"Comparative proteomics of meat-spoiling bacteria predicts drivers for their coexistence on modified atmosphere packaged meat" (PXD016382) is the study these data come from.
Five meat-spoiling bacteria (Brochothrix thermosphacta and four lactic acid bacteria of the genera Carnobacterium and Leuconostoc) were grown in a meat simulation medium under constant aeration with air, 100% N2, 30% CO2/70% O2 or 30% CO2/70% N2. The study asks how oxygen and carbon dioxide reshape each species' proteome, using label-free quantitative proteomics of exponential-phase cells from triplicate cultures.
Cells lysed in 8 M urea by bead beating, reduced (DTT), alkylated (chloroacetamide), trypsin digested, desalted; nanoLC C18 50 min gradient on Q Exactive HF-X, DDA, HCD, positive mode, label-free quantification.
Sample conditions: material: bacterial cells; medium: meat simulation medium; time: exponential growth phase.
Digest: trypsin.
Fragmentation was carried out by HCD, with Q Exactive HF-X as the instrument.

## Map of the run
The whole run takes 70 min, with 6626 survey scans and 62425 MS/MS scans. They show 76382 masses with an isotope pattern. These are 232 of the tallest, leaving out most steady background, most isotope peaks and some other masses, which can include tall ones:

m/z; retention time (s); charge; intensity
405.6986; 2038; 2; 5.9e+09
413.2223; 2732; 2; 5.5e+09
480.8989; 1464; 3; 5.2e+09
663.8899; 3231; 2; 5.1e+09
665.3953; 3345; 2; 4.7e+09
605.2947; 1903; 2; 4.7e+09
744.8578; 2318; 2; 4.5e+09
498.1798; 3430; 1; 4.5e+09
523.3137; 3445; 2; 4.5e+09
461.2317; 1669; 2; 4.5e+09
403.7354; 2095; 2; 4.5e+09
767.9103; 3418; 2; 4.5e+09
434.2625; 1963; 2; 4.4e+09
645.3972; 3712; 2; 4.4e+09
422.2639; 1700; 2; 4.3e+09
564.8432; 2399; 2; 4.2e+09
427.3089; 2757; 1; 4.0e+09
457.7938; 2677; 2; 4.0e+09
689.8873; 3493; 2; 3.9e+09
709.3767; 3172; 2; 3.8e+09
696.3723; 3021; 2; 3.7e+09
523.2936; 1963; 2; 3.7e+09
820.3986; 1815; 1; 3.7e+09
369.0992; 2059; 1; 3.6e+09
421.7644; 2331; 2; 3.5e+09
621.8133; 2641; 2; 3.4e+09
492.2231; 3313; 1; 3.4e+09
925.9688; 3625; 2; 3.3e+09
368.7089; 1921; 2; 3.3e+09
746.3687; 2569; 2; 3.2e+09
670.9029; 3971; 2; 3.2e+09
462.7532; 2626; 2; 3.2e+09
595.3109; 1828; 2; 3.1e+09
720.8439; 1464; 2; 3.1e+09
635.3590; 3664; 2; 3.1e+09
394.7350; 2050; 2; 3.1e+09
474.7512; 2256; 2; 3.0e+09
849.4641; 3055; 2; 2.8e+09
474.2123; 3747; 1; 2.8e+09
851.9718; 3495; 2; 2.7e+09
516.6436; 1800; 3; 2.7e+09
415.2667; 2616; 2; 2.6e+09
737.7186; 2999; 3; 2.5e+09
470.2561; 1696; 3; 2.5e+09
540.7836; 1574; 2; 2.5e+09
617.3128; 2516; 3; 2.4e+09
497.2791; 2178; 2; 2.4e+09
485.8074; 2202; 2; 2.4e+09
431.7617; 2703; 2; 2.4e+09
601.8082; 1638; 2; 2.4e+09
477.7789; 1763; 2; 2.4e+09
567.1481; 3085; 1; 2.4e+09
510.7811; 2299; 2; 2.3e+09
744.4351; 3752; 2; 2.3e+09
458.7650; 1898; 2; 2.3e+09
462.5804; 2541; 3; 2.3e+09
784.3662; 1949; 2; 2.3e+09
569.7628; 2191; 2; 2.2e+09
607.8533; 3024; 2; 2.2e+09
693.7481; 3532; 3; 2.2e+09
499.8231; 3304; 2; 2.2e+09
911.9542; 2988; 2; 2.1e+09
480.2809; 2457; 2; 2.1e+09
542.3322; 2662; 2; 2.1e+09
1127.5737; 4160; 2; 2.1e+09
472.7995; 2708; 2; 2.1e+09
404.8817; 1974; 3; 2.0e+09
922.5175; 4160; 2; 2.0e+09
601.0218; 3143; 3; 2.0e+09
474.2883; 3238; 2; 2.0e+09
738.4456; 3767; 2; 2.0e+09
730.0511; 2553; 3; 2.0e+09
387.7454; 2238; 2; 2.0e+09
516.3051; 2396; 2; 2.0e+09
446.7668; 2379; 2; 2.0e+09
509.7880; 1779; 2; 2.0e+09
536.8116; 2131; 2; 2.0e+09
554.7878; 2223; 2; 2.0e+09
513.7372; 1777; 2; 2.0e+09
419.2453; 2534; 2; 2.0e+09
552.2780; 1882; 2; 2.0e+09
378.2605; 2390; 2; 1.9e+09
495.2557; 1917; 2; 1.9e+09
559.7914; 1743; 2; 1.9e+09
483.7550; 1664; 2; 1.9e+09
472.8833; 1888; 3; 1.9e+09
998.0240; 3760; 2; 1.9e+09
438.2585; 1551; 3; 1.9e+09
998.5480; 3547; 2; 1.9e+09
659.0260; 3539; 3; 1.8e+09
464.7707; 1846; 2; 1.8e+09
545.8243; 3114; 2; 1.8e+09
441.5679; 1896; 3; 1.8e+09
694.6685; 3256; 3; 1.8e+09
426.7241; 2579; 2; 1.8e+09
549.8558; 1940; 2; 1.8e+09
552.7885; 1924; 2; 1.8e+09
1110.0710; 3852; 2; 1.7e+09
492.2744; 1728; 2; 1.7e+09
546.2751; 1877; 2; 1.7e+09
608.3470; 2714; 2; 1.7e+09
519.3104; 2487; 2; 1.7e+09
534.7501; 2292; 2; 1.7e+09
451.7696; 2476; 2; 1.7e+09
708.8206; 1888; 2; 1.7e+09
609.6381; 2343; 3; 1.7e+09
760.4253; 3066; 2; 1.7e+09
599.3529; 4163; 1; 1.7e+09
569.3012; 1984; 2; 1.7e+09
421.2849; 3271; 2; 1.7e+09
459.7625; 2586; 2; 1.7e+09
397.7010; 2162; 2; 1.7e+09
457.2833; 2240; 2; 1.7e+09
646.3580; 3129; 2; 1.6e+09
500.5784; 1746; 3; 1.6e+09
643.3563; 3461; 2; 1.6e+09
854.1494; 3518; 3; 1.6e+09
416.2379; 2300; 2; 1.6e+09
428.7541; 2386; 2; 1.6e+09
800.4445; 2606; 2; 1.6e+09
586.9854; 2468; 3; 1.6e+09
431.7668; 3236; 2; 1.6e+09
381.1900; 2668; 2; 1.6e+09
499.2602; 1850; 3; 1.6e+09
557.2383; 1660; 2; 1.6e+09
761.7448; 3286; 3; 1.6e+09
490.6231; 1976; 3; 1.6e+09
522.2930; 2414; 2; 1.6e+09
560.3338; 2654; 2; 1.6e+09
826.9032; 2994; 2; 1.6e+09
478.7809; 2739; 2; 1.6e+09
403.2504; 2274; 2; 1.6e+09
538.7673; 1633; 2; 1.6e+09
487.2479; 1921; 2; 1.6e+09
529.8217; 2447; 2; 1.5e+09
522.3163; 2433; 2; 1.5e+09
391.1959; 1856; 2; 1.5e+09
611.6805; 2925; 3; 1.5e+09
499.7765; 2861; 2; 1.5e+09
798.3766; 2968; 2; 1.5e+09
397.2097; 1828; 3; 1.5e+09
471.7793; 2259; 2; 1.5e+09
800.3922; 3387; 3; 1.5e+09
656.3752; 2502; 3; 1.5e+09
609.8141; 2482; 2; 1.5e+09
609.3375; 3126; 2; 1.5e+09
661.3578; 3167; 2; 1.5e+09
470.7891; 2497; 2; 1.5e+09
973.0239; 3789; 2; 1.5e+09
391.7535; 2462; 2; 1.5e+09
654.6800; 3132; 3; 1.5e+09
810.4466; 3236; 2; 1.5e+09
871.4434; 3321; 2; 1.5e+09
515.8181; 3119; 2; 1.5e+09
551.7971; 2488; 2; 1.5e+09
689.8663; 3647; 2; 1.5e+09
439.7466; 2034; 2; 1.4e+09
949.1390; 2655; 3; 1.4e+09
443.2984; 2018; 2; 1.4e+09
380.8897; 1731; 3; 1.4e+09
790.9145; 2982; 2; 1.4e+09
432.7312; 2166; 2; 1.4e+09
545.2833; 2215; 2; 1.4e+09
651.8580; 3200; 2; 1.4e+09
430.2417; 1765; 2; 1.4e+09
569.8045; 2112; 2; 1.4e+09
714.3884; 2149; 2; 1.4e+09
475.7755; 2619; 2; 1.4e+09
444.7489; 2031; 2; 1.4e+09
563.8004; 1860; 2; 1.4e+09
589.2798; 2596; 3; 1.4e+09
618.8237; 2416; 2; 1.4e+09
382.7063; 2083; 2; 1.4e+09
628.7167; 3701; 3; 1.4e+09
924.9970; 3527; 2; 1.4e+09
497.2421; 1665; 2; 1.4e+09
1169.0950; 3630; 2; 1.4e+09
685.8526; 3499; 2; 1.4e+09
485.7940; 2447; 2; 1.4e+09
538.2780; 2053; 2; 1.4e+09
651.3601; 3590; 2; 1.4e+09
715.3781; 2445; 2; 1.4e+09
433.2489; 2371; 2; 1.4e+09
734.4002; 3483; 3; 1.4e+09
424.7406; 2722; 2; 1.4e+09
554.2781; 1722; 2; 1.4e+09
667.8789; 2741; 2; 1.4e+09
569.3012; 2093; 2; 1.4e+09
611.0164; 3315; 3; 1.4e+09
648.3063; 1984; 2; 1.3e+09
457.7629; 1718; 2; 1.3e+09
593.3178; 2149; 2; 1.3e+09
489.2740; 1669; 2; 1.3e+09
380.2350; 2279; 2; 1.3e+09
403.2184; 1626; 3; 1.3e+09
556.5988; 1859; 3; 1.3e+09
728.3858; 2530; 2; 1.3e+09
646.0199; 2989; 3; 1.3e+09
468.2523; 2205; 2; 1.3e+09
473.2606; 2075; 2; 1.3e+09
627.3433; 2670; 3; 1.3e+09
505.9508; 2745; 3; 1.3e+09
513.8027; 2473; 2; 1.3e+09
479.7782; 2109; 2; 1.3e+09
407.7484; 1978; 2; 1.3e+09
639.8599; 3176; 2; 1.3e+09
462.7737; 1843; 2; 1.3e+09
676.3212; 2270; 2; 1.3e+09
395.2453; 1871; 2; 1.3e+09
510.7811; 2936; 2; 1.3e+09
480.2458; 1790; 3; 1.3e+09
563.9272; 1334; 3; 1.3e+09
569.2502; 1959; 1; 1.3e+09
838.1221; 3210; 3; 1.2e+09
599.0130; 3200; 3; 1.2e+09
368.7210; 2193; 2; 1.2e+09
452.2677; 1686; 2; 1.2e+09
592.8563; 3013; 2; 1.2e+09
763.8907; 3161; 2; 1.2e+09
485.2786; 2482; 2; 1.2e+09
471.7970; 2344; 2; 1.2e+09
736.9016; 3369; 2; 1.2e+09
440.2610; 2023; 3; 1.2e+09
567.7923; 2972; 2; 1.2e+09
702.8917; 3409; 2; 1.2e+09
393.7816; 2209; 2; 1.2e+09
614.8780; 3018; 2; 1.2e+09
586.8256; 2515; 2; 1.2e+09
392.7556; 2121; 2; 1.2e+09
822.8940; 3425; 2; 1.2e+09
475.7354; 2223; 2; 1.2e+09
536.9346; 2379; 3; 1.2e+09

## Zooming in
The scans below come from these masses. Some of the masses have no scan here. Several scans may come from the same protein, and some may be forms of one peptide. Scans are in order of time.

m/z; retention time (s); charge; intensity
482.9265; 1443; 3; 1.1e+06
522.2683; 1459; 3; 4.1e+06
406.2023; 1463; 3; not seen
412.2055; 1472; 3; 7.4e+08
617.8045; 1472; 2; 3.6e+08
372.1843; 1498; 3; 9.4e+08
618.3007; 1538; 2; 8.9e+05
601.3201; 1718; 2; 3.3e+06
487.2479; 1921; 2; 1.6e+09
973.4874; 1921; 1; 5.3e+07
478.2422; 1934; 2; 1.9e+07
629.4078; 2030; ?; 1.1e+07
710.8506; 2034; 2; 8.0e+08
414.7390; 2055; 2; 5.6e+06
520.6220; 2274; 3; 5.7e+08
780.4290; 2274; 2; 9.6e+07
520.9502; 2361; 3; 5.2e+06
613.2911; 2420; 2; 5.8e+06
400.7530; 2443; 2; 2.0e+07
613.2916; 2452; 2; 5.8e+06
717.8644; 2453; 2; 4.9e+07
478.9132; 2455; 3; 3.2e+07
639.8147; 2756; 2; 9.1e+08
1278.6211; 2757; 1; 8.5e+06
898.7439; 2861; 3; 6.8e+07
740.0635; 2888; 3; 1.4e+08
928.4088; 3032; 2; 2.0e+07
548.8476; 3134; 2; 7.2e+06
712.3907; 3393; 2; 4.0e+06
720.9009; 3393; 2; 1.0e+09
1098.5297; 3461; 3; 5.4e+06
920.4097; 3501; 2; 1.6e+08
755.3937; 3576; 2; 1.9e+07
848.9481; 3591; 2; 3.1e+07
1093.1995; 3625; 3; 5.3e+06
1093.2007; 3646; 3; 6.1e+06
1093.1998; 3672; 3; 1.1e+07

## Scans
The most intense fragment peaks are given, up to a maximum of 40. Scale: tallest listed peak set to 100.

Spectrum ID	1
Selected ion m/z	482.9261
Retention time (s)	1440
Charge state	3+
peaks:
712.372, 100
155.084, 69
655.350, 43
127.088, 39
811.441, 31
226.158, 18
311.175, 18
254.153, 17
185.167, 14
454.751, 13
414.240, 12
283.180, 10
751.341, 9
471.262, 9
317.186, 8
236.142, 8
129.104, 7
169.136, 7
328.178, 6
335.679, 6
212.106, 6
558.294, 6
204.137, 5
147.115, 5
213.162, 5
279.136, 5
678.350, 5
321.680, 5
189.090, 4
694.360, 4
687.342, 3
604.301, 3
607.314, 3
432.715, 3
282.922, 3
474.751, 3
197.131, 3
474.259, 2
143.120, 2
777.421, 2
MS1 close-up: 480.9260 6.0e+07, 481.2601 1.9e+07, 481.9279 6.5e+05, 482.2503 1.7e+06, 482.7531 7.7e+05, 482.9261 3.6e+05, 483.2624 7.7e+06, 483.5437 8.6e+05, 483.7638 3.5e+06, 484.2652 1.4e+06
Peak assignments: [(147.115, "y1"), (204.137, "y2"), (607.314, "y7"), (678.350, "y8"), (777.421, "y9"), (279.136, "b6++"), (335.679, "b7++"), (129.104, "y1-H2O")]
Possible sequences:
#1 AHGPHGLVAGTTGSGK, probability 90%
Source protein: Type VII secretion protein EssC (essC, A0AAW9K2V5)

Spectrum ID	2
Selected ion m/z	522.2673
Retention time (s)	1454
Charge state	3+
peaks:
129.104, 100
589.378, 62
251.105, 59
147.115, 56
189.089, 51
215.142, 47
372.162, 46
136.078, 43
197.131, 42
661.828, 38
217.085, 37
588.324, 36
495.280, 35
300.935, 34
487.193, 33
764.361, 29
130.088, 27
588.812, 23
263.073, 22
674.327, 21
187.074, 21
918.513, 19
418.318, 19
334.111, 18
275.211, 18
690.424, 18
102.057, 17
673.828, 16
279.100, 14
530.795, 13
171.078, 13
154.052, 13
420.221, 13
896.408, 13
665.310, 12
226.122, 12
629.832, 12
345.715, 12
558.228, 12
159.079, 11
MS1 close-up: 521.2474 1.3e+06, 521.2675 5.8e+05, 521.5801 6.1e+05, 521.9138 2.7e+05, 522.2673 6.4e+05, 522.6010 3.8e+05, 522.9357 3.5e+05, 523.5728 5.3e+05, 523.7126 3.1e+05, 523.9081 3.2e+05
Peak assignments: [(147.115, "y1"), (275.211, "y2"), (589.378, "y6"), (690.424, "y7"), (345.715, "y7++"), (918.513, "y9"), (495.280, "y10++"), (530.795, "y11++"), (661.828, "y13++"), (129.104, "y1-H2O"), (130.088, "y1-NH3"), (629.832, "y13-CH4SO++"), (372.162, "b3-H2O"), (487.193, "b4-H2O"), (558.228, "b5-H2O"), (102.057, "a1"), (215.142, "a2"), (334.111, "int M(ox)DA")]
Possible sequences:
#1 EIM(ox)DAANNTGSAVKK, probability 99%
Source protein: Small ribosomal subunit protein uS7 (rpsG, A0AAW9K409)

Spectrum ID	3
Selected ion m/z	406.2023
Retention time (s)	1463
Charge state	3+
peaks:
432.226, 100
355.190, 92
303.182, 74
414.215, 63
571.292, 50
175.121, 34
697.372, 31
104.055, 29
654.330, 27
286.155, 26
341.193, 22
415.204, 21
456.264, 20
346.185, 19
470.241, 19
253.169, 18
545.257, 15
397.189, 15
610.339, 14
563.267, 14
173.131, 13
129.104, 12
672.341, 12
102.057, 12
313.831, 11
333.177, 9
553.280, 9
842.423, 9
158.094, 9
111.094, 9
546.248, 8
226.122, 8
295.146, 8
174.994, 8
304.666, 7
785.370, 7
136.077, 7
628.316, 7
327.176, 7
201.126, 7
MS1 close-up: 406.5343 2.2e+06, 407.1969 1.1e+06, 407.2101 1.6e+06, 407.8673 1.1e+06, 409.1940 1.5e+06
Peak assignments: [(175.121, "y1"), (303.182, "y2"), (432.226, "y3"), (563.267, "y4"), (456.264, "b4"), (553.280, "b5"), (654.330, "b6"), (785.370, "b7"), (158.094, "y1-NH3"), (286.155, "y2-NH3"), (414.215, "y3-H2O"), (415.204, "y3-NH3"), (545.257, "y4-H2O"), (253.169, "b2-NH3"), (102.057, "immonium E"), (104.055, "immonium M")]
Possible sequences:
#1 LRGED(-h2o)TMEQR, probability 65%
#2 LRGEDT(-h2o)MEQR, probability 15%
#3 LRGEDTME(-h2o)QR, probability 5%
#4 another sequence or form, probability 15%
Source protein: Small ribosomal subunit protein uS7 (rpsG, A0AAW9K409)

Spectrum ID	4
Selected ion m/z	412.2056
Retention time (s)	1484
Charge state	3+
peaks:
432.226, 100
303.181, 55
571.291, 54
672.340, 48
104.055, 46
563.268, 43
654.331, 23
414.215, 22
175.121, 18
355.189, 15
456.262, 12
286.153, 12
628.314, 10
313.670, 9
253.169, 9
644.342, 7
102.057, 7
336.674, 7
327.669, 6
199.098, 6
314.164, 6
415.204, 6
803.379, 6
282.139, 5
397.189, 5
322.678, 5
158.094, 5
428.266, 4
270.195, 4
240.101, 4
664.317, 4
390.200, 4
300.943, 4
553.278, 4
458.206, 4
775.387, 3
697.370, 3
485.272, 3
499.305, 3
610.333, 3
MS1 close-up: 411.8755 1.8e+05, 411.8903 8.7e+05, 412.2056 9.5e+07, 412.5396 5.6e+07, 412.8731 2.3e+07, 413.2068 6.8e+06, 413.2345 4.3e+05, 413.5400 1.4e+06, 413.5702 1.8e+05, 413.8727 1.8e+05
Peak assignments: [(175.121, "y1"), (303.181, "y2"), (432.226, "y3"), (563.268, "y4"), (282.139, "y4++"), (664.317, "y5"), (270.195, "b2"), (456.262, "b4"), (571.291, "b5"), (672.340, "b6"), (336.674, "b6++"), (803.379, "b7"), (158.094, "y1-NH3"), (286.153, "y2-NH3"), (414.215, "y3-H2O"), (253.169, "b2-NH3"), (553.278, "b5-H2O"), (654.331, "b6-H2O"), (327.669, "b6-H2O++"), (458.206, "b8-NH3++"), (428.266, "a4"), (644.342, "a6"), (775.387, "a7"), (102.057, "immonium E"), (104.055, "immonium M")]
Possible sequences:
#1 LRGEDTMEQR, probability 99%
Source protein: Small ribosomal subunit protein uS7 (rpsG, A0AAW9K409)

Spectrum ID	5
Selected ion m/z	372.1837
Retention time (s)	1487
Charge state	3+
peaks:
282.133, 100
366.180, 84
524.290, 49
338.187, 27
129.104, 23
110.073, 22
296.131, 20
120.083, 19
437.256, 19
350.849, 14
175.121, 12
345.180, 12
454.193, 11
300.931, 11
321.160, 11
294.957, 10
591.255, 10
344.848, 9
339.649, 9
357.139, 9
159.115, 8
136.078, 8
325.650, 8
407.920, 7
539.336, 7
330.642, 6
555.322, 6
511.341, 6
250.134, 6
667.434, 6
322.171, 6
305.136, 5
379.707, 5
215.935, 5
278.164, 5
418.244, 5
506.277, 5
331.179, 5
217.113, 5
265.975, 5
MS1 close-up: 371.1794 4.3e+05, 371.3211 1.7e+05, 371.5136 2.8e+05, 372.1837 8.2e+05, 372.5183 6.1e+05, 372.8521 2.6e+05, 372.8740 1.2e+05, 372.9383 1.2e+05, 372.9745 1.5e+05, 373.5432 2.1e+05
Peak assignments: [(175.121, "y1"), (338.187, "y2"), (437.256, "y3"), (524.290, "y4"), (331.179, "y5++"), (379.707, "y6++"), (357.139, "b3"), (454.193, "b4"), (591.255, "b5"), (296.131, "b5++"), (339.649, "b6++"), (321.160, "y2-NH3"), (506.277, "y4-H2O"), (322.171, "y5-H2O++"), (330.642, "b6-H2O++"), (366.180, "prec-H2O+++"), (110.073, "immonium H"), (136.078, "immonium Y")]
Possible sequences:
#1 C(pyrocam)GRPHSVYR, probability 70%
#2 another sequence or form, probability 30%
Source protein: Small ribosomal subunit protein uS14 (rpsZ, A0AAW9K6V2), if the peptide is right

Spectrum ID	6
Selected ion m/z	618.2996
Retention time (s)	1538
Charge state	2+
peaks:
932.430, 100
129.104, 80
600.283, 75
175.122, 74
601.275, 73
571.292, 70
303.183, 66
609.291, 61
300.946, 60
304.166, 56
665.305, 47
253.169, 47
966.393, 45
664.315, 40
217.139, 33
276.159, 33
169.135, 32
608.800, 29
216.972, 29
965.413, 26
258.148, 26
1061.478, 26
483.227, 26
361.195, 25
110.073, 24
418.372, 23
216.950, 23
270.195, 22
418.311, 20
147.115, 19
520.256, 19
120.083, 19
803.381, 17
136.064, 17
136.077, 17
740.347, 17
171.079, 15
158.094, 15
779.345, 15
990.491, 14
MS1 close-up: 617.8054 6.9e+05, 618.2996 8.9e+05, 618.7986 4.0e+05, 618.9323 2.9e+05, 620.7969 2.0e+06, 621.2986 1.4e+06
Relative to scan 4, this peptide measures about 0.99 Da heavier. Shared peaks include that scan's b2, b5, b7 and y1. Moved by the same mass: scan 4's y2 to 304.166, y5 to 665.305.
Peak assignments: [(175.122, "y1"), (304.166, "y2"), (665.305, "y5"), (966.393, "y8"), (270.195, "b2"), (571.292, "b5"), (803.381, "b7"), (932.430, "b8"), (1061.478, "b9"), (158.094, "y1-NH3"), (253.169, "b2-NH3"), (609.291, "prec-H2O++")]
Possible sequences:
#1 LRGEDTMEQ(deam)R, probability 60%
#2 LRGEDTMEQR via the M+1 peak, probability 35%
Source protein: Small ribosomal subunit protein uS7 (rpsG, A0AAW9K409)

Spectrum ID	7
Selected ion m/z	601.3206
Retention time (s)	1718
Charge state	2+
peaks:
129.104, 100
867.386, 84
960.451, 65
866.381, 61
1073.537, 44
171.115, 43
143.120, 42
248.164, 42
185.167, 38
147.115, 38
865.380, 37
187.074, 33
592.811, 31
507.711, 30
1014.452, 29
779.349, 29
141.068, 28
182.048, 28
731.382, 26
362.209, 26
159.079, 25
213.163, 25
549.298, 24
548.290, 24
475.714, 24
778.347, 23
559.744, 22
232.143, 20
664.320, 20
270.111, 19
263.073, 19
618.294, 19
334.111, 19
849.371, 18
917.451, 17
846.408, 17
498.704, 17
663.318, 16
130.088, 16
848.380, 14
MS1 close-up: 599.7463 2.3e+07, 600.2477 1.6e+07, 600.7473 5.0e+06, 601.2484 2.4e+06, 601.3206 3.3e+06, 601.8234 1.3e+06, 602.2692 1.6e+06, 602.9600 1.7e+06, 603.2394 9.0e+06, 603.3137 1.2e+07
Peak assignments: [(232.143, "y2"), (618.294, "y5"), (731.382, "y6"), (846.408, "y7"), (960.451, "y8"), (1073.537, "y9"), (592.811, "prec-NH3++")]
Possible sequences:
#1 KLNDLEQEGR, probability 99%
Source protein: Type VII secretion protein EssC (essC, A0AAW9K2V5)
Probably co-isolated: ADM(ox)SDDWNTK, charge 2, m/z 599.75; its peaks: y1 147.115, b2 187.074, y2 248.164, b3 334.111, y3 362.209, y4 548.290, y5 663.318, y6 778.347, y7 865.380

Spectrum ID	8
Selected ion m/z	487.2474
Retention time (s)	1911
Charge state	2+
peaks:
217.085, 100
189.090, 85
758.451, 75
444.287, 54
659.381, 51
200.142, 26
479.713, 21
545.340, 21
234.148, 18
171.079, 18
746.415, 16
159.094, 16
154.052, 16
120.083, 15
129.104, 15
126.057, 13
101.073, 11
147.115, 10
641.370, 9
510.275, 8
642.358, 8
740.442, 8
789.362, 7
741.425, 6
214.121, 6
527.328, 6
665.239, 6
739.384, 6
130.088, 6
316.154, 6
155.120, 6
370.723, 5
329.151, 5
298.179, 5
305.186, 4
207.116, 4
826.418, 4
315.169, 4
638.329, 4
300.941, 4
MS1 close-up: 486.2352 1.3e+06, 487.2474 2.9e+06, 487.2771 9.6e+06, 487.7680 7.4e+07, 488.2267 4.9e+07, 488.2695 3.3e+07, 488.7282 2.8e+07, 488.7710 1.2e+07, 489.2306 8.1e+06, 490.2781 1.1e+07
Peak assignments: [(510.275, "y4"), (638.329, "y5"), (739.384, "y6"), (826.418, "y7"), (207.116, "a2"), (120.083, "immonium F")]
Possible sequences:
#1 FSTQAYTR, probability 90%
Source protein: Small ribosomal subunit protein uS14 (rpsZ, A0AAW9K6V2)

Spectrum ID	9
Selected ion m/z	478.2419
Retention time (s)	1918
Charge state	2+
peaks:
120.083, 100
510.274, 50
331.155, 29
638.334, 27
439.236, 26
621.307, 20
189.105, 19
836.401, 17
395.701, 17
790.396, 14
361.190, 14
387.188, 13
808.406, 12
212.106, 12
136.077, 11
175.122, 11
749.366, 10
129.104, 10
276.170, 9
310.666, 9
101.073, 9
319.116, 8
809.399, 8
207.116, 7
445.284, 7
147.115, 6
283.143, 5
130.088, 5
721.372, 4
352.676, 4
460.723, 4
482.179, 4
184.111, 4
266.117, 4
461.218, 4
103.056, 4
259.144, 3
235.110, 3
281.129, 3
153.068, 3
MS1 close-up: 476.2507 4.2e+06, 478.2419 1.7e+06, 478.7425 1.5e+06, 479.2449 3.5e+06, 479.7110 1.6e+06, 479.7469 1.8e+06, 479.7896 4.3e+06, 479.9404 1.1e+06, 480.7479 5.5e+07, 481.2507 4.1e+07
Relative to scan 8, this peptide measures about 18.01 Da lighter. Shared peaks include that scan's y4 and y5. Shifted by that mass: scan 8's y6 to 721.372, y7 to 808.406.
Peak assignments: [(175.122, "y1"), (276.170, "y2"), (439.236, "y3"), (510.274, "y4"), (638.334, "y5"), (721.372, "y6"), (361.190, "y6++"), (808.406, "y7"), (235.110, "b2"), (259.144, "y2-NH3"), (621.307, "y5-NH3"), (310.666, "y5-H2O++"), (352.676, "y6-NH3++"), (790.396, "y7-H2O"), (395.701, "y7-H2O++"), (207.116, "a2"), (184.111, "int T(-h2o)Q-CO"), (212.106, "int T(-h2o)Q"), (283.143, "int T(-h2o)QA"), (101.073, "immonium Q"), (120.083, "immonium F"), (136.077, "immonium Y")]
Possible sequences:
#1 FST(-h2o)QAYTR, probability 90%
Source protein: Small ribosomal subunit protein uS14 (rpsZ, A0AAW9K6V2)

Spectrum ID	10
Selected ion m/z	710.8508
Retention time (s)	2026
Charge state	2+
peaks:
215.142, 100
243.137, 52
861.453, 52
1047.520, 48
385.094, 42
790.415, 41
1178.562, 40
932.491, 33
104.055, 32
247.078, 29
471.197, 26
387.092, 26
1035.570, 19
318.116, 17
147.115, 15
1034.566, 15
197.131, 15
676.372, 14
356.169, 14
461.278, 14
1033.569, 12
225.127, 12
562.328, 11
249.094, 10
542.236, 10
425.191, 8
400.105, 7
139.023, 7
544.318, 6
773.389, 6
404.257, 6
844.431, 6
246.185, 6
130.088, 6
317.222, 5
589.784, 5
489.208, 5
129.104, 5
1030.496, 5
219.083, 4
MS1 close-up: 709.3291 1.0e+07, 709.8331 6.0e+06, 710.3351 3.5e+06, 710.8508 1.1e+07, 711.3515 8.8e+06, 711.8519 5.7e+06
Peak assignments: [(147.115, "y1"), (246.185, "y2"), (317.222, "y3"), (404.257, "y4"), (461.278, "y5"), (562.328, "y6"), (676.372, "y7"), (790.415, "y8"), (861.453, "y9"), (932.491, "y10"), (1047.520, "y11"), (1178.562, "y12"), (589.784, "y12++"), (243.137, "b2"), (489.208, "b4"), (129.104, "y1-H2O"), (130.088, "y1-NH3"), (544.318, "y6-H2O"), (773.389, "y8-NH3"), (844.431, "y9-NH3"), (1030.496, "y11-NH3"), (225.127, "b2-H2O"), (356.169, "b3-H2O"), (471.197, "b4-H2O"), (542.236, "b5-H2O"), (215.142, "a2"), (219.083, "int MD-CO"), (247.078, "int MD"), (318.116, "int MDA"), (104.055, "immonium M")]
Possible sequences:
#1 EIMDAANNTGSAVK, probability 99%
Source protein: Small ribosomal subunit protein uS7 (rpsG, A0AAW9K409)

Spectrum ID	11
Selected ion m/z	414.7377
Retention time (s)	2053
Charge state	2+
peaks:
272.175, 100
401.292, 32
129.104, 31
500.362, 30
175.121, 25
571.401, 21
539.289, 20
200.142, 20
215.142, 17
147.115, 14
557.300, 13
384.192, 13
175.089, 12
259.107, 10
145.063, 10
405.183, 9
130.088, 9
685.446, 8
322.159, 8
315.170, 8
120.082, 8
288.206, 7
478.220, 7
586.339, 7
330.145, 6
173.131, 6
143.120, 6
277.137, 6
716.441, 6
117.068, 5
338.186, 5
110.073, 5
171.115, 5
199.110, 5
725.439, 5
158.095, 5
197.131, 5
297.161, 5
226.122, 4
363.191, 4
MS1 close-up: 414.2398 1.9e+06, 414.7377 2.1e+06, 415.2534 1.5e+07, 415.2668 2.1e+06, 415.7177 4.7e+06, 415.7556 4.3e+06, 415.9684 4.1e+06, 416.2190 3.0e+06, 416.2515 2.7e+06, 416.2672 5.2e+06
Peak assignments: nothing assigned
Possible sequences: no reliable match

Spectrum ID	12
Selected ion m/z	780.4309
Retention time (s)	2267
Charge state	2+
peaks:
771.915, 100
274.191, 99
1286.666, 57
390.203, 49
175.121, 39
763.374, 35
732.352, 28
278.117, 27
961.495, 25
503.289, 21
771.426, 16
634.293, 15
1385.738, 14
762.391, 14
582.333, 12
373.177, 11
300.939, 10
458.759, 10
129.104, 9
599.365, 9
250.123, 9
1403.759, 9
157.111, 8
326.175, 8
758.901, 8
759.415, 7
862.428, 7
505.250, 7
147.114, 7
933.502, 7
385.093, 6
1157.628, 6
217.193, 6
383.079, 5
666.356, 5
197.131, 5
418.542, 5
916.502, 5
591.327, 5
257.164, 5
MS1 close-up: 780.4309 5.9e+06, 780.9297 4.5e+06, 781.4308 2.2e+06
Peak assignments: [(175.121, "y1"), (274.191, "y2"), (599.365, "y5"), (1403.759, "y13"), (862.428, "b8"), (961.495, "b9"), (1157.628, "b11"), (1286.666, "b12"), (1385.738, "b13"), (157.111, "y1-H2O"), (257.164, "y2-NH3"), (582.333, "y5-NH3"), (933.502, "a9"), (771.426, "prec-H2O++"), (771.915, "prec-NH3++"), (197.131, "int VP"), (250.123, "int NY-CO"), (278.117, "int NY"), (326.175, "int PVE"), (505.250, "int NYQV")]
Possible sequences:
#1 RVGGSNYQVPVEVR, probability 90%
Source protein: Small ribosomal subunit protein uS7 (rpsG, A0AAW9K409)

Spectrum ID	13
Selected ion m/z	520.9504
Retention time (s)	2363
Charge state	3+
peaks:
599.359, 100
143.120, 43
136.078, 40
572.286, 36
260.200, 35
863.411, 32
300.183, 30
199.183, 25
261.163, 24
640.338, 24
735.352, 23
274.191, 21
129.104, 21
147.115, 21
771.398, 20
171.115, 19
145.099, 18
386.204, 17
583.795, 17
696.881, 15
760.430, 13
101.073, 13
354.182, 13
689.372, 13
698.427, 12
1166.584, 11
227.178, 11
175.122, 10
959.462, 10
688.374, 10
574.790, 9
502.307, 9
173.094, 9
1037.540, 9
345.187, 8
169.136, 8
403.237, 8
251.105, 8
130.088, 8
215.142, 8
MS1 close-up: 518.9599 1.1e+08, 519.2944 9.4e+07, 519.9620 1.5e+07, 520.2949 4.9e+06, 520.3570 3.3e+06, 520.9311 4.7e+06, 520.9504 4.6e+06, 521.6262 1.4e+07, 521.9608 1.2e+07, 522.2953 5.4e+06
Compared with scan 12, this peptide measures about 0.98 Da heavier. Recurring here: scan 12's y1, y2 and y5. Moved by the same mass: that scan's b8 to 863.411.
Peak assignments: [(175.122, "y1"), (274.191, "y2"), (403.237, "y3"), (502.307, "y4"), (599.359, "y5"), (300.183, "y5++"), (698.427, "y6"), (572.286, "b6"), (735.352, "b7"), (863.411, "b8"), (101.073, "immonium Q"), (136.078, "immonium Y")]
Possible sequences:
#1 RVGGSN(deam)YQVPVEVR, probability 95%
Source protein: Small ribosomal subunit protein uS7 (rpsG, A0AAW9K409)

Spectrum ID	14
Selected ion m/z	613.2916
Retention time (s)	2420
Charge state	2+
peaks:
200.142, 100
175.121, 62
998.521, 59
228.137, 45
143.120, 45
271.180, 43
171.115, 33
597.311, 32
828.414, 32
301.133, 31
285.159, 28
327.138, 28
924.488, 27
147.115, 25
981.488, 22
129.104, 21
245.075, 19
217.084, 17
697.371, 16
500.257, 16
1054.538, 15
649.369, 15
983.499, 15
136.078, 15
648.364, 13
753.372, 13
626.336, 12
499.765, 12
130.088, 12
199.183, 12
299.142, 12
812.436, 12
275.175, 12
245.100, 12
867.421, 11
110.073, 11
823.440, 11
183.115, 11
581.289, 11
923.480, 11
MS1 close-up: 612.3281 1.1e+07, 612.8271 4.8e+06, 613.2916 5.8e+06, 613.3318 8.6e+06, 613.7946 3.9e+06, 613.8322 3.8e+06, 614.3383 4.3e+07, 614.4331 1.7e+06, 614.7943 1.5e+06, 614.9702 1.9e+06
Peak assignments: [(147.115, "y1"), (753.372, "y6"), (981.488, "y8"), (245.100, "b2"), (130.088, "y1-NH3")]
Possible sequences:
#1 PM(ox)EVFEQAMK, probability 30%
#2 another sequence or form, probability 70%
Source protein: Small ribosomal subunit protein uS7 (rpsG, A0AAW9K409), if the peptide is right

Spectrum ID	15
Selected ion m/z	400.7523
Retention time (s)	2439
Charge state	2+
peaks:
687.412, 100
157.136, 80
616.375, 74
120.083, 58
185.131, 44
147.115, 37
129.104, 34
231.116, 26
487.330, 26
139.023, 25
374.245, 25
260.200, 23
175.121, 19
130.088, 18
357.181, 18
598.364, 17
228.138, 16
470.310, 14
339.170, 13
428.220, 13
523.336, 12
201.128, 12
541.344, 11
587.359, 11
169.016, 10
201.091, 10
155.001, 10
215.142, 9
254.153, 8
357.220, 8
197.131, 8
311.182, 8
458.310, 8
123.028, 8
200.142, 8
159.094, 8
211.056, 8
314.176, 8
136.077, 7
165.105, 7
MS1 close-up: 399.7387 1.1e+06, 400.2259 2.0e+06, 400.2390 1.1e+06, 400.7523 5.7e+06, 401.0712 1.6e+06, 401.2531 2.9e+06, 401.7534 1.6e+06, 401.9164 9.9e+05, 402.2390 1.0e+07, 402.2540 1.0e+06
Peak assignments: [(147.115, "y1"), (260.200, "y2"), (374.245, "y3"), (487.330, "y4"), (616.375, "y5"), (687.412, "y6"), (185.131, "b2"), (314.176, "b3"), (129.104, "y1-H2O"), (130.088, "y1-NH3"), (357.220, "y3-NH3"), (598.364, "y5-H2O"), (157.136, "a2"), (200.142, "int IN-CO"), (201.091, "int AE"), (228.138, "int IN"), (339.170, "int EIN-H2O"), (357.181, "int EIN"), (428.220, "int AEIN")]
Possible sequences:
#1 LAEINLK, probability 95%
Source protein: Transcriptional regulator (RAK27_03610, A0AAW9JW60)

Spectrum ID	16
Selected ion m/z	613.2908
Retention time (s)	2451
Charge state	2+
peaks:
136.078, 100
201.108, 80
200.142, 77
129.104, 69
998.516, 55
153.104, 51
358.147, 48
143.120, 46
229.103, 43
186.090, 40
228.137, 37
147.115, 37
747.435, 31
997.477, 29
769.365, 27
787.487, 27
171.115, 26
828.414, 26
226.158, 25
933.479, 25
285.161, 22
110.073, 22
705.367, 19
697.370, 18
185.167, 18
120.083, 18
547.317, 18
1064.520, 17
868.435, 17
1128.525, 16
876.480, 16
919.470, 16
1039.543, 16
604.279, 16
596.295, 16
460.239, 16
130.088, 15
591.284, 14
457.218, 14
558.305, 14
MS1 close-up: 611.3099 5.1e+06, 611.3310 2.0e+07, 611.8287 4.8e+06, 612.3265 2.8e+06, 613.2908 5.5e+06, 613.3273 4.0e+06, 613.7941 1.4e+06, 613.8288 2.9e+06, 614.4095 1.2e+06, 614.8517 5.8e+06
Peak assignments: [(147.115, "y1"), (769.365, "y6"), (868.435, "y7"), (997.477, "y8"), (1128.525, "y9"), (229.103, "b2"), (358.147, "b3"), (457.218, "b4"), (129.104, "y1-H2O"), (130.088, "y1-NH3"), (705.367, "y6-CH4SO"), (933.479, "y8-CH4SO"), (1064.520, "y9-CH4SO"), (201.108, "a2"), (120.083, "immonium F")]
Possible sequences:
#1 PMEVFEQAM(ox)K, probability 99%
Source protein: Small ribosomal subunit protein uS7 (rpsG, A0AAW9K409)

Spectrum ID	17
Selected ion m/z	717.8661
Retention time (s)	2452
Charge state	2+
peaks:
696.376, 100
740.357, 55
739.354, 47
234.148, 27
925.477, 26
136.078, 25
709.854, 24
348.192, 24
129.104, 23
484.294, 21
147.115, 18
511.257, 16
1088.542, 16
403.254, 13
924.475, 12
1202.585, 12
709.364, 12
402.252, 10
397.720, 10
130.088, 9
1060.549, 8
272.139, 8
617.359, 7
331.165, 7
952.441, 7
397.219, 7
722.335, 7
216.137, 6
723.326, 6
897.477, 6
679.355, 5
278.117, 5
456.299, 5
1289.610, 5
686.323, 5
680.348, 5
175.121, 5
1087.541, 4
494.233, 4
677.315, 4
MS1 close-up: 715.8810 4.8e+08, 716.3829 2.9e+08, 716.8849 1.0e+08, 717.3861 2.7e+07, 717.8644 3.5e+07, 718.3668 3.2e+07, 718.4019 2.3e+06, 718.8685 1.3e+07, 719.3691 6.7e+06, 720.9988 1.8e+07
Peak assignments: [(147.115, "y1"), (234.148, "y2"), (348.192, "y3"), (511.257, "y4"), (739.354, "y6"), (272.139, "b2"), (484.294, "b4"), (696.376, "b6"), (397.219, "b7++"), (924.475, "b8"), (1087.541, "b9"), (129.104, "y1-H2O"), (130.088, "y1-NH3"), (216.137, "y2-H2O"), (331.165, "y3-NH3"), (494.233, "y4-NH3"), (679.355, "b6-NH3"), (456.299, "a4"), (278.117, "int YN"), (136.078, "immonium Y")]
Possible sequences:
#1 RDVLPDPMYNSK, probability 99%
Source protein: Small ribosomal subunit protein uS7 (rpsG, A0AAW9K409)

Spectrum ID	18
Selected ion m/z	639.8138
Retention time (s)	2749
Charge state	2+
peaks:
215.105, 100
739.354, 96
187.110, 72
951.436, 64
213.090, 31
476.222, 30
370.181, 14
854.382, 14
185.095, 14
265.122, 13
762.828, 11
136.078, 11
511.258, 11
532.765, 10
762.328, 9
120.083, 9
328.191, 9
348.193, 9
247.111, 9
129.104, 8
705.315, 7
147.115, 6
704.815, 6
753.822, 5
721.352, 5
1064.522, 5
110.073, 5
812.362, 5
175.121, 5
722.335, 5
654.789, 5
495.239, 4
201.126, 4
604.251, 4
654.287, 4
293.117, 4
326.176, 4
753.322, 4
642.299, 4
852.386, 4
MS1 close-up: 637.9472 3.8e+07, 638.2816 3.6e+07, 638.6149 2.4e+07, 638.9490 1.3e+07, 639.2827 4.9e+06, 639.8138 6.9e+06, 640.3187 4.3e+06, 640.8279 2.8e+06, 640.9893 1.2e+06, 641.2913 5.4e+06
Relative to scan 17, the neutral mass is about 156.10 Da lighter. Recurring here: that scan's y1, y3, y4 and y6. Moved by the same mass: scan 17's b4 to 328.191 (b3 here).
Peak assignments: [(147.115, "y1"), (348.193, "y3"), (511.258, "y4"), (642.299, "y5"), (739.354, "y6"), (370.181, "y6++"), (854.382, "y7"), (951.436, "y8"), (476.222, "y8++"), (1064.522, "y9"), (532.765, "y9++"), (215.105, "b2"), (328.191, "b3"), (129.104, "y1-H2O"), (187.110, "a2"), (185.095, "int PD-CO"), (213.090, "int PD"), (326.176, "int LPD"), (604.251, "int PDPMY"), (136.078, "immonium Y")]
Possible sequences:
#1 DVLPDPMYNSK, probability 99%
Source protein: Small ribosomal subunit protein uS7 (rpsG, A0AAW9K409)

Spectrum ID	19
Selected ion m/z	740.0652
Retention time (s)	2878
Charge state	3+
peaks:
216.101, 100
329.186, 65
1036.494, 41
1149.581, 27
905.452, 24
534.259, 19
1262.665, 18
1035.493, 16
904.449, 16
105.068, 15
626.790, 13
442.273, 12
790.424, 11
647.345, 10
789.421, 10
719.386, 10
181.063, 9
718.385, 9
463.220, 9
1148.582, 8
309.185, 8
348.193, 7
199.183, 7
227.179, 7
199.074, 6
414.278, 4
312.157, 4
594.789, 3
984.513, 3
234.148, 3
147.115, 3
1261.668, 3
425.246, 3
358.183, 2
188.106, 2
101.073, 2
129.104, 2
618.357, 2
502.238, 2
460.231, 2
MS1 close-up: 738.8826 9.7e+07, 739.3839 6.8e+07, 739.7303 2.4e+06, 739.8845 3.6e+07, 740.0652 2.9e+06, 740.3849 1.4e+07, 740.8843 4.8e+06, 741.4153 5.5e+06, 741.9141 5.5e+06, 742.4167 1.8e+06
Peak assignments: nothing assigned
Possible sequences: unidentified

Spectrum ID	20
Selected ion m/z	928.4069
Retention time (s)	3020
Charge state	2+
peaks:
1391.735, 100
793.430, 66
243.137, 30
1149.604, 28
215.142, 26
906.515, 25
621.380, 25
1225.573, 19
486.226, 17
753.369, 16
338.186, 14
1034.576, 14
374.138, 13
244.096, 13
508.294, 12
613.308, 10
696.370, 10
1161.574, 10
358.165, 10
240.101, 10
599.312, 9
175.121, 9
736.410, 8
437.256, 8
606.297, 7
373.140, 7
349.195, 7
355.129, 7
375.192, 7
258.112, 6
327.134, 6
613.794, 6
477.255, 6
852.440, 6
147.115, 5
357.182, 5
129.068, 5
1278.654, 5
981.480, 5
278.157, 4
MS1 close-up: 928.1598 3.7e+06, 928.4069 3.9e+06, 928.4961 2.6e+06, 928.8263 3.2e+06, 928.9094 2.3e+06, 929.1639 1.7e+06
Peak assignments: [(147.115, "y1"), (278.157, "y2"), (349.195, "y3"), (477.255, "y4"), (606.297, "y5"), (753.369, "y6"), (852.440, "y7"), (981.480, "y8"), (1225.573, "y10"), (258.112, "b2"), (1161.574, "y10-CH4SO"), (240.101, "b2-H2O"), (327.134, "b3-H2O")]
Possible sequences:
#1 EQSGNDPM(ox)EVFEQAMK, probability 99%
Source protein: Small ribosomal subunit protein uS7 (rpsG, A0AAW9K409)

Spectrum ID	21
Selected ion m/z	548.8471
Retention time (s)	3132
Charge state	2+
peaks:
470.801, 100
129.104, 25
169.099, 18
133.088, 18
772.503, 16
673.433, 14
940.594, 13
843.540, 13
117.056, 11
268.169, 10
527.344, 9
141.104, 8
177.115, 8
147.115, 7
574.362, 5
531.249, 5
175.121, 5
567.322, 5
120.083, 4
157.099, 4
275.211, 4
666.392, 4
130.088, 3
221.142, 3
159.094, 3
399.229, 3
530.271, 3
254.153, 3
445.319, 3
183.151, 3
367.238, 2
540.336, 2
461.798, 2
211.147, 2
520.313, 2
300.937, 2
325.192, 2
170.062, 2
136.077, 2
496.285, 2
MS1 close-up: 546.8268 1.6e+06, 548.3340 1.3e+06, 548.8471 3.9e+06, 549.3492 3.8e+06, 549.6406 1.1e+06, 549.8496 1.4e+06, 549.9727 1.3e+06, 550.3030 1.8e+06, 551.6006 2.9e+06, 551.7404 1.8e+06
Peak assignments: nothing assigned
Possible sequences: unidentified

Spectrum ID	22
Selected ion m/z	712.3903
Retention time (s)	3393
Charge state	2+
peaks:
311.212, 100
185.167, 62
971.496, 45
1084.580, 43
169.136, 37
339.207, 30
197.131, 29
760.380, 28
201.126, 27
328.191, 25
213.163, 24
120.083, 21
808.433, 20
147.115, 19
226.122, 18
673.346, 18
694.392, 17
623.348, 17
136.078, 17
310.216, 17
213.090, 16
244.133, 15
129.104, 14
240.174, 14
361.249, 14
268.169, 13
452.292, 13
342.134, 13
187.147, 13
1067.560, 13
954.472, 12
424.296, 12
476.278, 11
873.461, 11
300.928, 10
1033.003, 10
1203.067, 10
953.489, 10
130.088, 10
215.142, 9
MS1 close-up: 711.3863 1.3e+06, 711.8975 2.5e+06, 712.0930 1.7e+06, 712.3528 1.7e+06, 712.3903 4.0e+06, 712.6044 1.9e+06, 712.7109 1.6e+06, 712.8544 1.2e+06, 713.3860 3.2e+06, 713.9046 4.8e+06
Peak assignments: nothing assigned
Possible sequences: unidentified

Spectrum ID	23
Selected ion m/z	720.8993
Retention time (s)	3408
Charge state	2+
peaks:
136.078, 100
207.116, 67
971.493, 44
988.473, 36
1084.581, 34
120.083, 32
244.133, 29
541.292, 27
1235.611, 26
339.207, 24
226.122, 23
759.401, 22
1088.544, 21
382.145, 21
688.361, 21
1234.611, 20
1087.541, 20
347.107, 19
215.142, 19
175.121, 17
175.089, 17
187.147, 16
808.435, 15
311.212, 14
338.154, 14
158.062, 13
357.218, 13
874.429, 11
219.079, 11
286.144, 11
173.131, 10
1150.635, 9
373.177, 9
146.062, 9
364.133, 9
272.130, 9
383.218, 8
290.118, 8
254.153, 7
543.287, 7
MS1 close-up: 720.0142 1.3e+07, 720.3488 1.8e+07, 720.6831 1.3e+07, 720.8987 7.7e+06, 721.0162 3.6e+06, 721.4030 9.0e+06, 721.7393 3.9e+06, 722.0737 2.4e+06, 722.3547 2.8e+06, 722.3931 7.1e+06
Peak assignments: [(808.435, "y7"), (971.493, "y8"), (1084.581, "y9"), (244.133, "b3"), (357.218, "b4"), (226.122, "b3-H2O"), (339.207, "b4-H2O"), (120.083, "immonium F"), (136.078, "immonium Y")]
Possible sequences:
#1 AATILYNAFDTIK, probability 90%
Source protein: Small ribosomal subunit protein uS7 (rpsG, A0AAW9K409)

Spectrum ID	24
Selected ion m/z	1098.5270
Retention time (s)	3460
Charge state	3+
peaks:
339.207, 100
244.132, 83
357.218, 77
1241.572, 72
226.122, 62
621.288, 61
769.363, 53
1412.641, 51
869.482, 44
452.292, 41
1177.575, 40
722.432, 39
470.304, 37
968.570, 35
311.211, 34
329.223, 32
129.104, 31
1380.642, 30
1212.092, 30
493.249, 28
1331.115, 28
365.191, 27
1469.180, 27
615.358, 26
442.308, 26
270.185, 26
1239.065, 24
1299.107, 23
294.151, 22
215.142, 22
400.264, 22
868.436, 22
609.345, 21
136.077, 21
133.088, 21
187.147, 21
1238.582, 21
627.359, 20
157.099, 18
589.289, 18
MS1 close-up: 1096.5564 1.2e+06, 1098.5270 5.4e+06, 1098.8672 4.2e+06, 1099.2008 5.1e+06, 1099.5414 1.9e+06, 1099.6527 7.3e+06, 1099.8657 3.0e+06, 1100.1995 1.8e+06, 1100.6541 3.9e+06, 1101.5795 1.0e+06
Peak assignments: [(294.151, "y2"), (365.191, "y3"), (493.249, "y4"), (769.363, "y6"), (868.436, "y7"), (1241.572, "y10"), (621.288, "y10++"), (1238.582, "y21++"), (1331.115, "y23++"), (1412.641, "y24++"), (1469.180, "y25++"), (244.132, "b3"), (357.218, "b4"), (470.304, "b5"), (129.104, "y1-H2O"), (1177.575, "y10-CH4SO"), (589.289, "y10-CH4SO++"), (1299.107, "y23-CH4SO++"), (1380.642, "y24-CH4SO++"), (226.122, "b3-H2O"), (339.207, "b4-H2O"), (452.292, "b5-H2O"), (615.358, "b6-H2O"), (329.223, "a4"), (442.308, "a5"), (187.147, "int TI-CO"), (215.142, "int TI"), (136.077, "immonium Y")]
Possible sequences:
#1 AATILYNAFDTIKEQSGNDPM(ox)EVFEQAM(ox)K, probability 90%
Source protein: Small ribosomal subunit protein uS7 (rpsG, A0AAW9K409)

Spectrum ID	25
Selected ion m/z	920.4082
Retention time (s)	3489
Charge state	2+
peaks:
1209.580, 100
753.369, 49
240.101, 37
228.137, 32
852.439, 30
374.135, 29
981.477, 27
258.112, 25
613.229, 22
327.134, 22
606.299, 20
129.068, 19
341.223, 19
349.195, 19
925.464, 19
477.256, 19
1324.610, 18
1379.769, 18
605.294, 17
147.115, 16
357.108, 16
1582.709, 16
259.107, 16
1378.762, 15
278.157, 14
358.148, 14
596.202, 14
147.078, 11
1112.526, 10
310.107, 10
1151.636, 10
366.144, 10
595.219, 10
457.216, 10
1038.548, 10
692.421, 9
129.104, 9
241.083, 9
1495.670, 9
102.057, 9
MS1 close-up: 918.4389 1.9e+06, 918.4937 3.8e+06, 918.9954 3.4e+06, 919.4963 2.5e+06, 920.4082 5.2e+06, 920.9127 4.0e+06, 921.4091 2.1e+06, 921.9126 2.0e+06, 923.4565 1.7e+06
Against scan 20, the neutral mass is about 16.00 Da lighter. The peaks in common include that scan's y1, y2, y3, y4, y5, y6, y7 and y8. Moved by the same mass: that scan's y10 to 1209.580.
Peak assignments: [(147.115, "y1"), (278.157, "y2"), (349.195, "y3"), (477.256, "y4"), (606.299, "y5"), (753.369, "y6"), (852.439, "y7"), (981.477, "y8"), (1112.526, "y9"), (1209.580, "y10"), (605.294, "y10++"), (1324.610, "y11"), (1495.670, "y13"), (1582.709, "y14"), (258.112, "b2"), (129.104, "y1-H2O"), (240.101, "b2-H2O"), (241.083, "b2-NH3"), (327.134, "b3-H2O"), (613.229, "b6-H2O"), (102.057, "a1"), (259.107, "int SGN"), (358.148, "int PME"), (374.135, "int SGND"), (457.216, "int PMEV")]
Possible sequences:
#1 EQSGNDPMEVFEQAMK, probability 99%
Source protein: Small ribosomal subunit protein uS7 (rpsG, A0AAW9K409)

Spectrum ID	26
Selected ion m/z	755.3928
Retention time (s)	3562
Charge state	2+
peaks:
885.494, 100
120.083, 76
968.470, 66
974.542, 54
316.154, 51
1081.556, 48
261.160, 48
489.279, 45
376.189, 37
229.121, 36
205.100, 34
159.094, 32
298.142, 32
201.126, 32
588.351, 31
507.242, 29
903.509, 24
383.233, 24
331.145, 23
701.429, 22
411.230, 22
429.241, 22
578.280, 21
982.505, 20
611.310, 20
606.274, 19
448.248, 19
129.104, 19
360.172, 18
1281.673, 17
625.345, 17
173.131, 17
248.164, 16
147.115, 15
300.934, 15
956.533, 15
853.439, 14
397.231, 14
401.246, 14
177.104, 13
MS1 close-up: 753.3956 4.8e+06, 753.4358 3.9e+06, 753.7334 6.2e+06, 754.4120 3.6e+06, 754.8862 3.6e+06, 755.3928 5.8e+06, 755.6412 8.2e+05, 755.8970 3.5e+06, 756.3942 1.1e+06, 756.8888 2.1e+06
Peak assignments: [(147.115, "y1"), (248.164, "y2"), (448.248, "y4"), (611.310, "y5"), (853.439, "y7"), (968.470, "y8"), (1081.556, "y9"), (1281.673, "y11"), (229.121, "b2"), (316.154, "b3"), (429.241, "b4"), (129.104, "y1-H2O"), (298.142, "b3-H2O"), (411.230, "b4-H2O"), (201.126, "a2"), (401.246, "a4")]
Possible sequences:
#1 LDSLIDELYAETK, probability 90%
Source protein: Transcriptional regulator (RAK27_03610, A0AAW9JW60)

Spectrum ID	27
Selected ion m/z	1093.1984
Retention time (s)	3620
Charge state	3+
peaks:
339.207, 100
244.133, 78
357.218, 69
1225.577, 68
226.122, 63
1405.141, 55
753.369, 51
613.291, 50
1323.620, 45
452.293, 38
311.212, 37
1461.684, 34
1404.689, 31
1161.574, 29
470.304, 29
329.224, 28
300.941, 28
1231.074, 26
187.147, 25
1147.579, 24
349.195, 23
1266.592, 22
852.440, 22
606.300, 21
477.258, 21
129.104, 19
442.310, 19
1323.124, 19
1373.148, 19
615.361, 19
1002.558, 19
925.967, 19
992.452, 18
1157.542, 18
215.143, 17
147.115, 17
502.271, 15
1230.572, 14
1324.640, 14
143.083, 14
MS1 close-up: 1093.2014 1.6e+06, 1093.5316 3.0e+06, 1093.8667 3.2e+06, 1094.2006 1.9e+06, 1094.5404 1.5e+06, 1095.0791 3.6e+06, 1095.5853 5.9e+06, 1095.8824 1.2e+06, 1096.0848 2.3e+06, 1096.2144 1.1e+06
Relative to scan 24, this peptide measures about 15.99 Da lighter. Shared peaks include that scan's b3, b4 and b5. Shifted by that mass: scan 24's y3 to 349.195, y4 to 477.258, y6 to 753.369, y7 to 852.440, y10 to 1225.577.
Peak assignments: [(147.115, "y1"), (349.195, "y3"), (477.258, "y4"), (606.300, "y5"), (753.369, "y6"), (852.440, "y7"), (1225.577, "y10"), (613.291, "y10++"), (992.452, "y17++"), (1230.572, "y21++"), (1323.124, "y23++"), (143.083, "b2"), (244.133, "b3"), (357.218, "b4"), (470.304, "b5"), (129.104, "y1-H2O"), (1161.574, "y10-CH4SO"), (226.122, "b3-H2O"), (339.207, "b4-H2O"), (452.293, "b5-H2O"), (615.361, "b6-H2O"), (329.224, "a4"), (442.310, "a5"), (187.147, "int TI-CO"), (215.143, "int TI"), (1231.074, "y21++ isotope"), (1323.620, "y23++ isotope")]
Possible sequences:
#1 AATILYNAFDTIKEQSGNDPM(ox)EVFEQAMK, probability 90%
Source protein: Small ribosomal subunit protein uS7 (rpsG, A0AAW9K409)

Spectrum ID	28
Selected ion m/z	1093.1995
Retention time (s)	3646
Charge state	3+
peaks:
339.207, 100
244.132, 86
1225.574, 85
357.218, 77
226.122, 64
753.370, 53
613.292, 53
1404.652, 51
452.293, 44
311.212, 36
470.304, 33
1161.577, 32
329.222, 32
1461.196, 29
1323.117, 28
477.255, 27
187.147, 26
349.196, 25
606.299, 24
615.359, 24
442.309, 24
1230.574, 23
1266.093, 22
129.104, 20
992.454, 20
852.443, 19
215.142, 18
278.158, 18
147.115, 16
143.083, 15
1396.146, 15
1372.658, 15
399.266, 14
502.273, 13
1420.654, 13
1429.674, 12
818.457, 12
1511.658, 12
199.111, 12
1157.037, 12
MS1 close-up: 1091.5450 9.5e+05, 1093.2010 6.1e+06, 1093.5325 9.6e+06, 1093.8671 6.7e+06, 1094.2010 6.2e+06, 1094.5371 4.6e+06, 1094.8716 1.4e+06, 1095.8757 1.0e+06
Same precursor as scan 27 and at about the same time. The peaks in common include that scan's y5, y6, y7, y10, y10++, y17++, y21++ and y23++.
Peak assignments: [(147.115, "y1"), (278.158, "y2"), (349.196, "y3"), (477.255, "y4"), (606.299, "y5"), (753.370, "y6"), (852.443, "y7"), (1225.574, "y10"), (613.292, "y10++"), (1511.658, "y13"), (992.454, "y17++"), (1157.037, "y20++"), (1230.574, "y21++"), (1266.093, "y22++"), (1323.117, "y23++"), (1404.652, "y24++"), (1461.196, "y25++"), (143.083, "b2"), (244.132, "b3"), (357.218, "b4"), (470.304, "b5"), (818.457, "b8"), (129.104, "y1-H2O"), (1161.577, "y10-CH4SO"), (1396.146, "y24-NH3++"), (226.122, "b3-H2O"), (339.207, "b4-H2O"), (452.293, "b5-H2O"), (615.359, "b6-H2O"), (329.222, "a4"), (442.309, "a5"), (187.147, "int TI-CO"), (215.142, "int TI"), (399.266, "int ATIL")]
Possible sequences:
#1 AATILYNAFDTIKEQSGNDPM(ox)EVFEQAMK, probability 99%
Source protein: Small ribosomal subunit protein uS7 (rpsG, A0AAW9K409)

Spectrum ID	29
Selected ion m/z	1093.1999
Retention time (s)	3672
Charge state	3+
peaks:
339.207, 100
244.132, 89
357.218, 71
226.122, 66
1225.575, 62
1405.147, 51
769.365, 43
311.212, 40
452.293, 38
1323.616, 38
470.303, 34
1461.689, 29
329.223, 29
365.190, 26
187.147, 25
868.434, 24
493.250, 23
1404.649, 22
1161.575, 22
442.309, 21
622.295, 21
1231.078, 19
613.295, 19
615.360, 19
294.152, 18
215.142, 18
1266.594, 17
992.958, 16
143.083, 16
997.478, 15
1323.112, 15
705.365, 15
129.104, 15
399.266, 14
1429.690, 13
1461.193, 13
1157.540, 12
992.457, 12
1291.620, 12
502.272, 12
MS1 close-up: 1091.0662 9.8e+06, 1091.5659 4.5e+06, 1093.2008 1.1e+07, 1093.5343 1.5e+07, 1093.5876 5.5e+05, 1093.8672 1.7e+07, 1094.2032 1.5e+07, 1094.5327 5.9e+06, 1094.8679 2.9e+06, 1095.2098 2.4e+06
The same precursor as scan 28 and at about the same time. A modification may sit on another residue here, which would move the fragments between the two sites. Recurring here: that scan's b4, b5, y10, y10++, y17++, y23++, y24++ and y25++.
Peak assignments: [(294.152, "y2"), (365.190, "y3"), (493.250, "y4"), (622.295, "y5"), (769.365, "y6"), (868.434, "y7"), (997.478, "y8"), (1225.575, "y10"), (613.295, "y10++"), (992.457, "y17++"), (1323.112, "y23++"), (1404.649, "y24++"), (1461.193, "y25++"), (143.083, "b2"), (244.132, "b3"), (357.218, "b4"), (470.303, "b5"), (129.104, "y1-H2O"), (705.365, "y6-CH4SO"), (1161.575, "y10-CH4SO"), (226.122, "b3-H2O"), (339.207, "b4-H2O"), (452.293, "b5-H2O"), (615.360, "b6-H2O"), (329.223, "a4"), (442.309, "a5"), (187.147, "int TI-CO"), (215.142, "int TI"), (399.266, "int ATIL"), (992.958, "y17++ isotope"), (1323.616, "y23++ isotope"), (1405.147, "y24++ isotope"), (1461.689, "y25++ isotope")]
Possible sequences:
#1 AATILYNAFDTIKEQSGNDPMEVFEQAM(ox)K, probability 99%
Source protein: Small ribosomal subunit protein uS7 (rpsG, A0AAW9K409)

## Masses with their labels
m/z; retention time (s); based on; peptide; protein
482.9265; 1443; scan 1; AHGPHGLVAGTTGSGK; essC
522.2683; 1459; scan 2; EIM(ox)DAANNTGSAVKK; rpsG
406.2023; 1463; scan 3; LRGED(-h2o)TMEQR (site uncertain); rpsG
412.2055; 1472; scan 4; LRGEDTMEQR; rpsG
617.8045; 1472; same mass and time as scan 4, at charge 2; LRGEDTMEQR; rpsG
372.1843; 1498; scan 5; C(pyrocam)GRPHSVYR (uncertain); rpsZ, if the peptide is right
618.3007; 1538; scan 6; LRGEDTMEQ(deam)R (uncertain); rpsG
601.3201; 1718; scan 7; KLNDLEQEGR; essC
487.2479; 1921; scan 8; FSTQAYTR; rpsZ
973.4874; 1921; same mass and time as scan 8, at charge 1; FSTQAYTR; rpsZ
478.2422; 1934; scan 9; FST(-h2o)QAYTR; rpsZ
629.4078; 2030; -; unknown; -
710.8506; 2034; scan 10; EIMDAANNTGSAVK; rpsG
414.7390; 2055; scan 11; unknown; -
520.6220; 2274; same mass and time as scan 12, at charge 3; RVGGSNYQVPVEVR; rpsG
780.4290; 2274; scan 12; RVGGSNYQVPVEVR; rpsG
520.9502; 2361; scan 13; RVGGSN(deam)YQVPVEVR; rpsG
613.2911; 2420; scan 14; PM(ox)EVFEQAMK (only a guess); rpsG, if the peptide is right
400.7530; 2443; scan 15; LAEINLK; Transcriptional regulator (A0AAW9JW60)
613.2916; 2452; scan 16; PMEVFEQAM(ox)K; rpsG
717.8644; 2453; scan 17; RDVLPDPMYNSK; rpsG
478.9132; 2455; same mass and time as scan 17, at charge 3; RDVLPDPMYNSK; rpsG
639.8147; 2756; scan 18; DVLPDPMYNSK; rpsG
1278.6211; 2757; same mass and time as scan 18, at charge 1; DVLPDPMYNSK; rpsG
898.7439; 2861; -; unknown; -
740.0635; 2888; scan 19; unknown; -
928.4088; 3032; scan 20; EQSGNDPM(ox)EVFEQAMK; rpsG
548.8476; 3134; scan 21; unknown; -
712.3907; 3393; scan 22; unknown; -
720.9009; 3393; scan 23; AATILYNAFDTIK; rpsG
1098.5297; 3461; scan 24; AATILYNAFDTIKEQSGNDPM(ox)EVFEQAM(ox)K; rpsG
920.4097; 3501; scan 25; EQSGNDPMEVFEQAMK; rpsG
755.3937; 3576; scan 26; LDSLIDELYAETK; Transcriptional regulator (A0AAW9JW60)
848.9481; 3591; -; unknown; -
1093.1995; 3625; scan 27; AATILYNAFDTIKEQSGNDPM(ox)EVFEQAMK; rpsG
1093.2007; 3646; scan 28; AATILYNAFDTIKEQSGNDPM(ox)EVFEQAMK; rpsG
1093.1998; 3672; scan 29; AATILYNAFDTIKEQSGNDPMEVFEQAM(ox)K; rpsG

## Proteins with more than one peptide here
- Scans 1 and 7: 2 peptides of Type VII secretion protein EssC (essC, A0AAW9K2V5). These scans cover residues 376-385 and 666-681 of its 1497 residues.
- Scans 2, 3, 4, 6, 10, 12, 13, 16, 17, 18, 20, 23, 24, 25, 27, 28 and 29: 10 peptides of Small ribosomal subunit protein uS7 (rpsG, A0AAW9K409). These scans cover residues 10-21, 39-67, 79-92, 110-119 and 123-137 of its 156 residues. Scan 14 may belong here too.
- Scans 15 and 26: 2 peptides of Transcriptional regulator (RAK27_03610, A0AAW9JW60). These scans cover residues 95-107 and 149-155 of its 227 residues.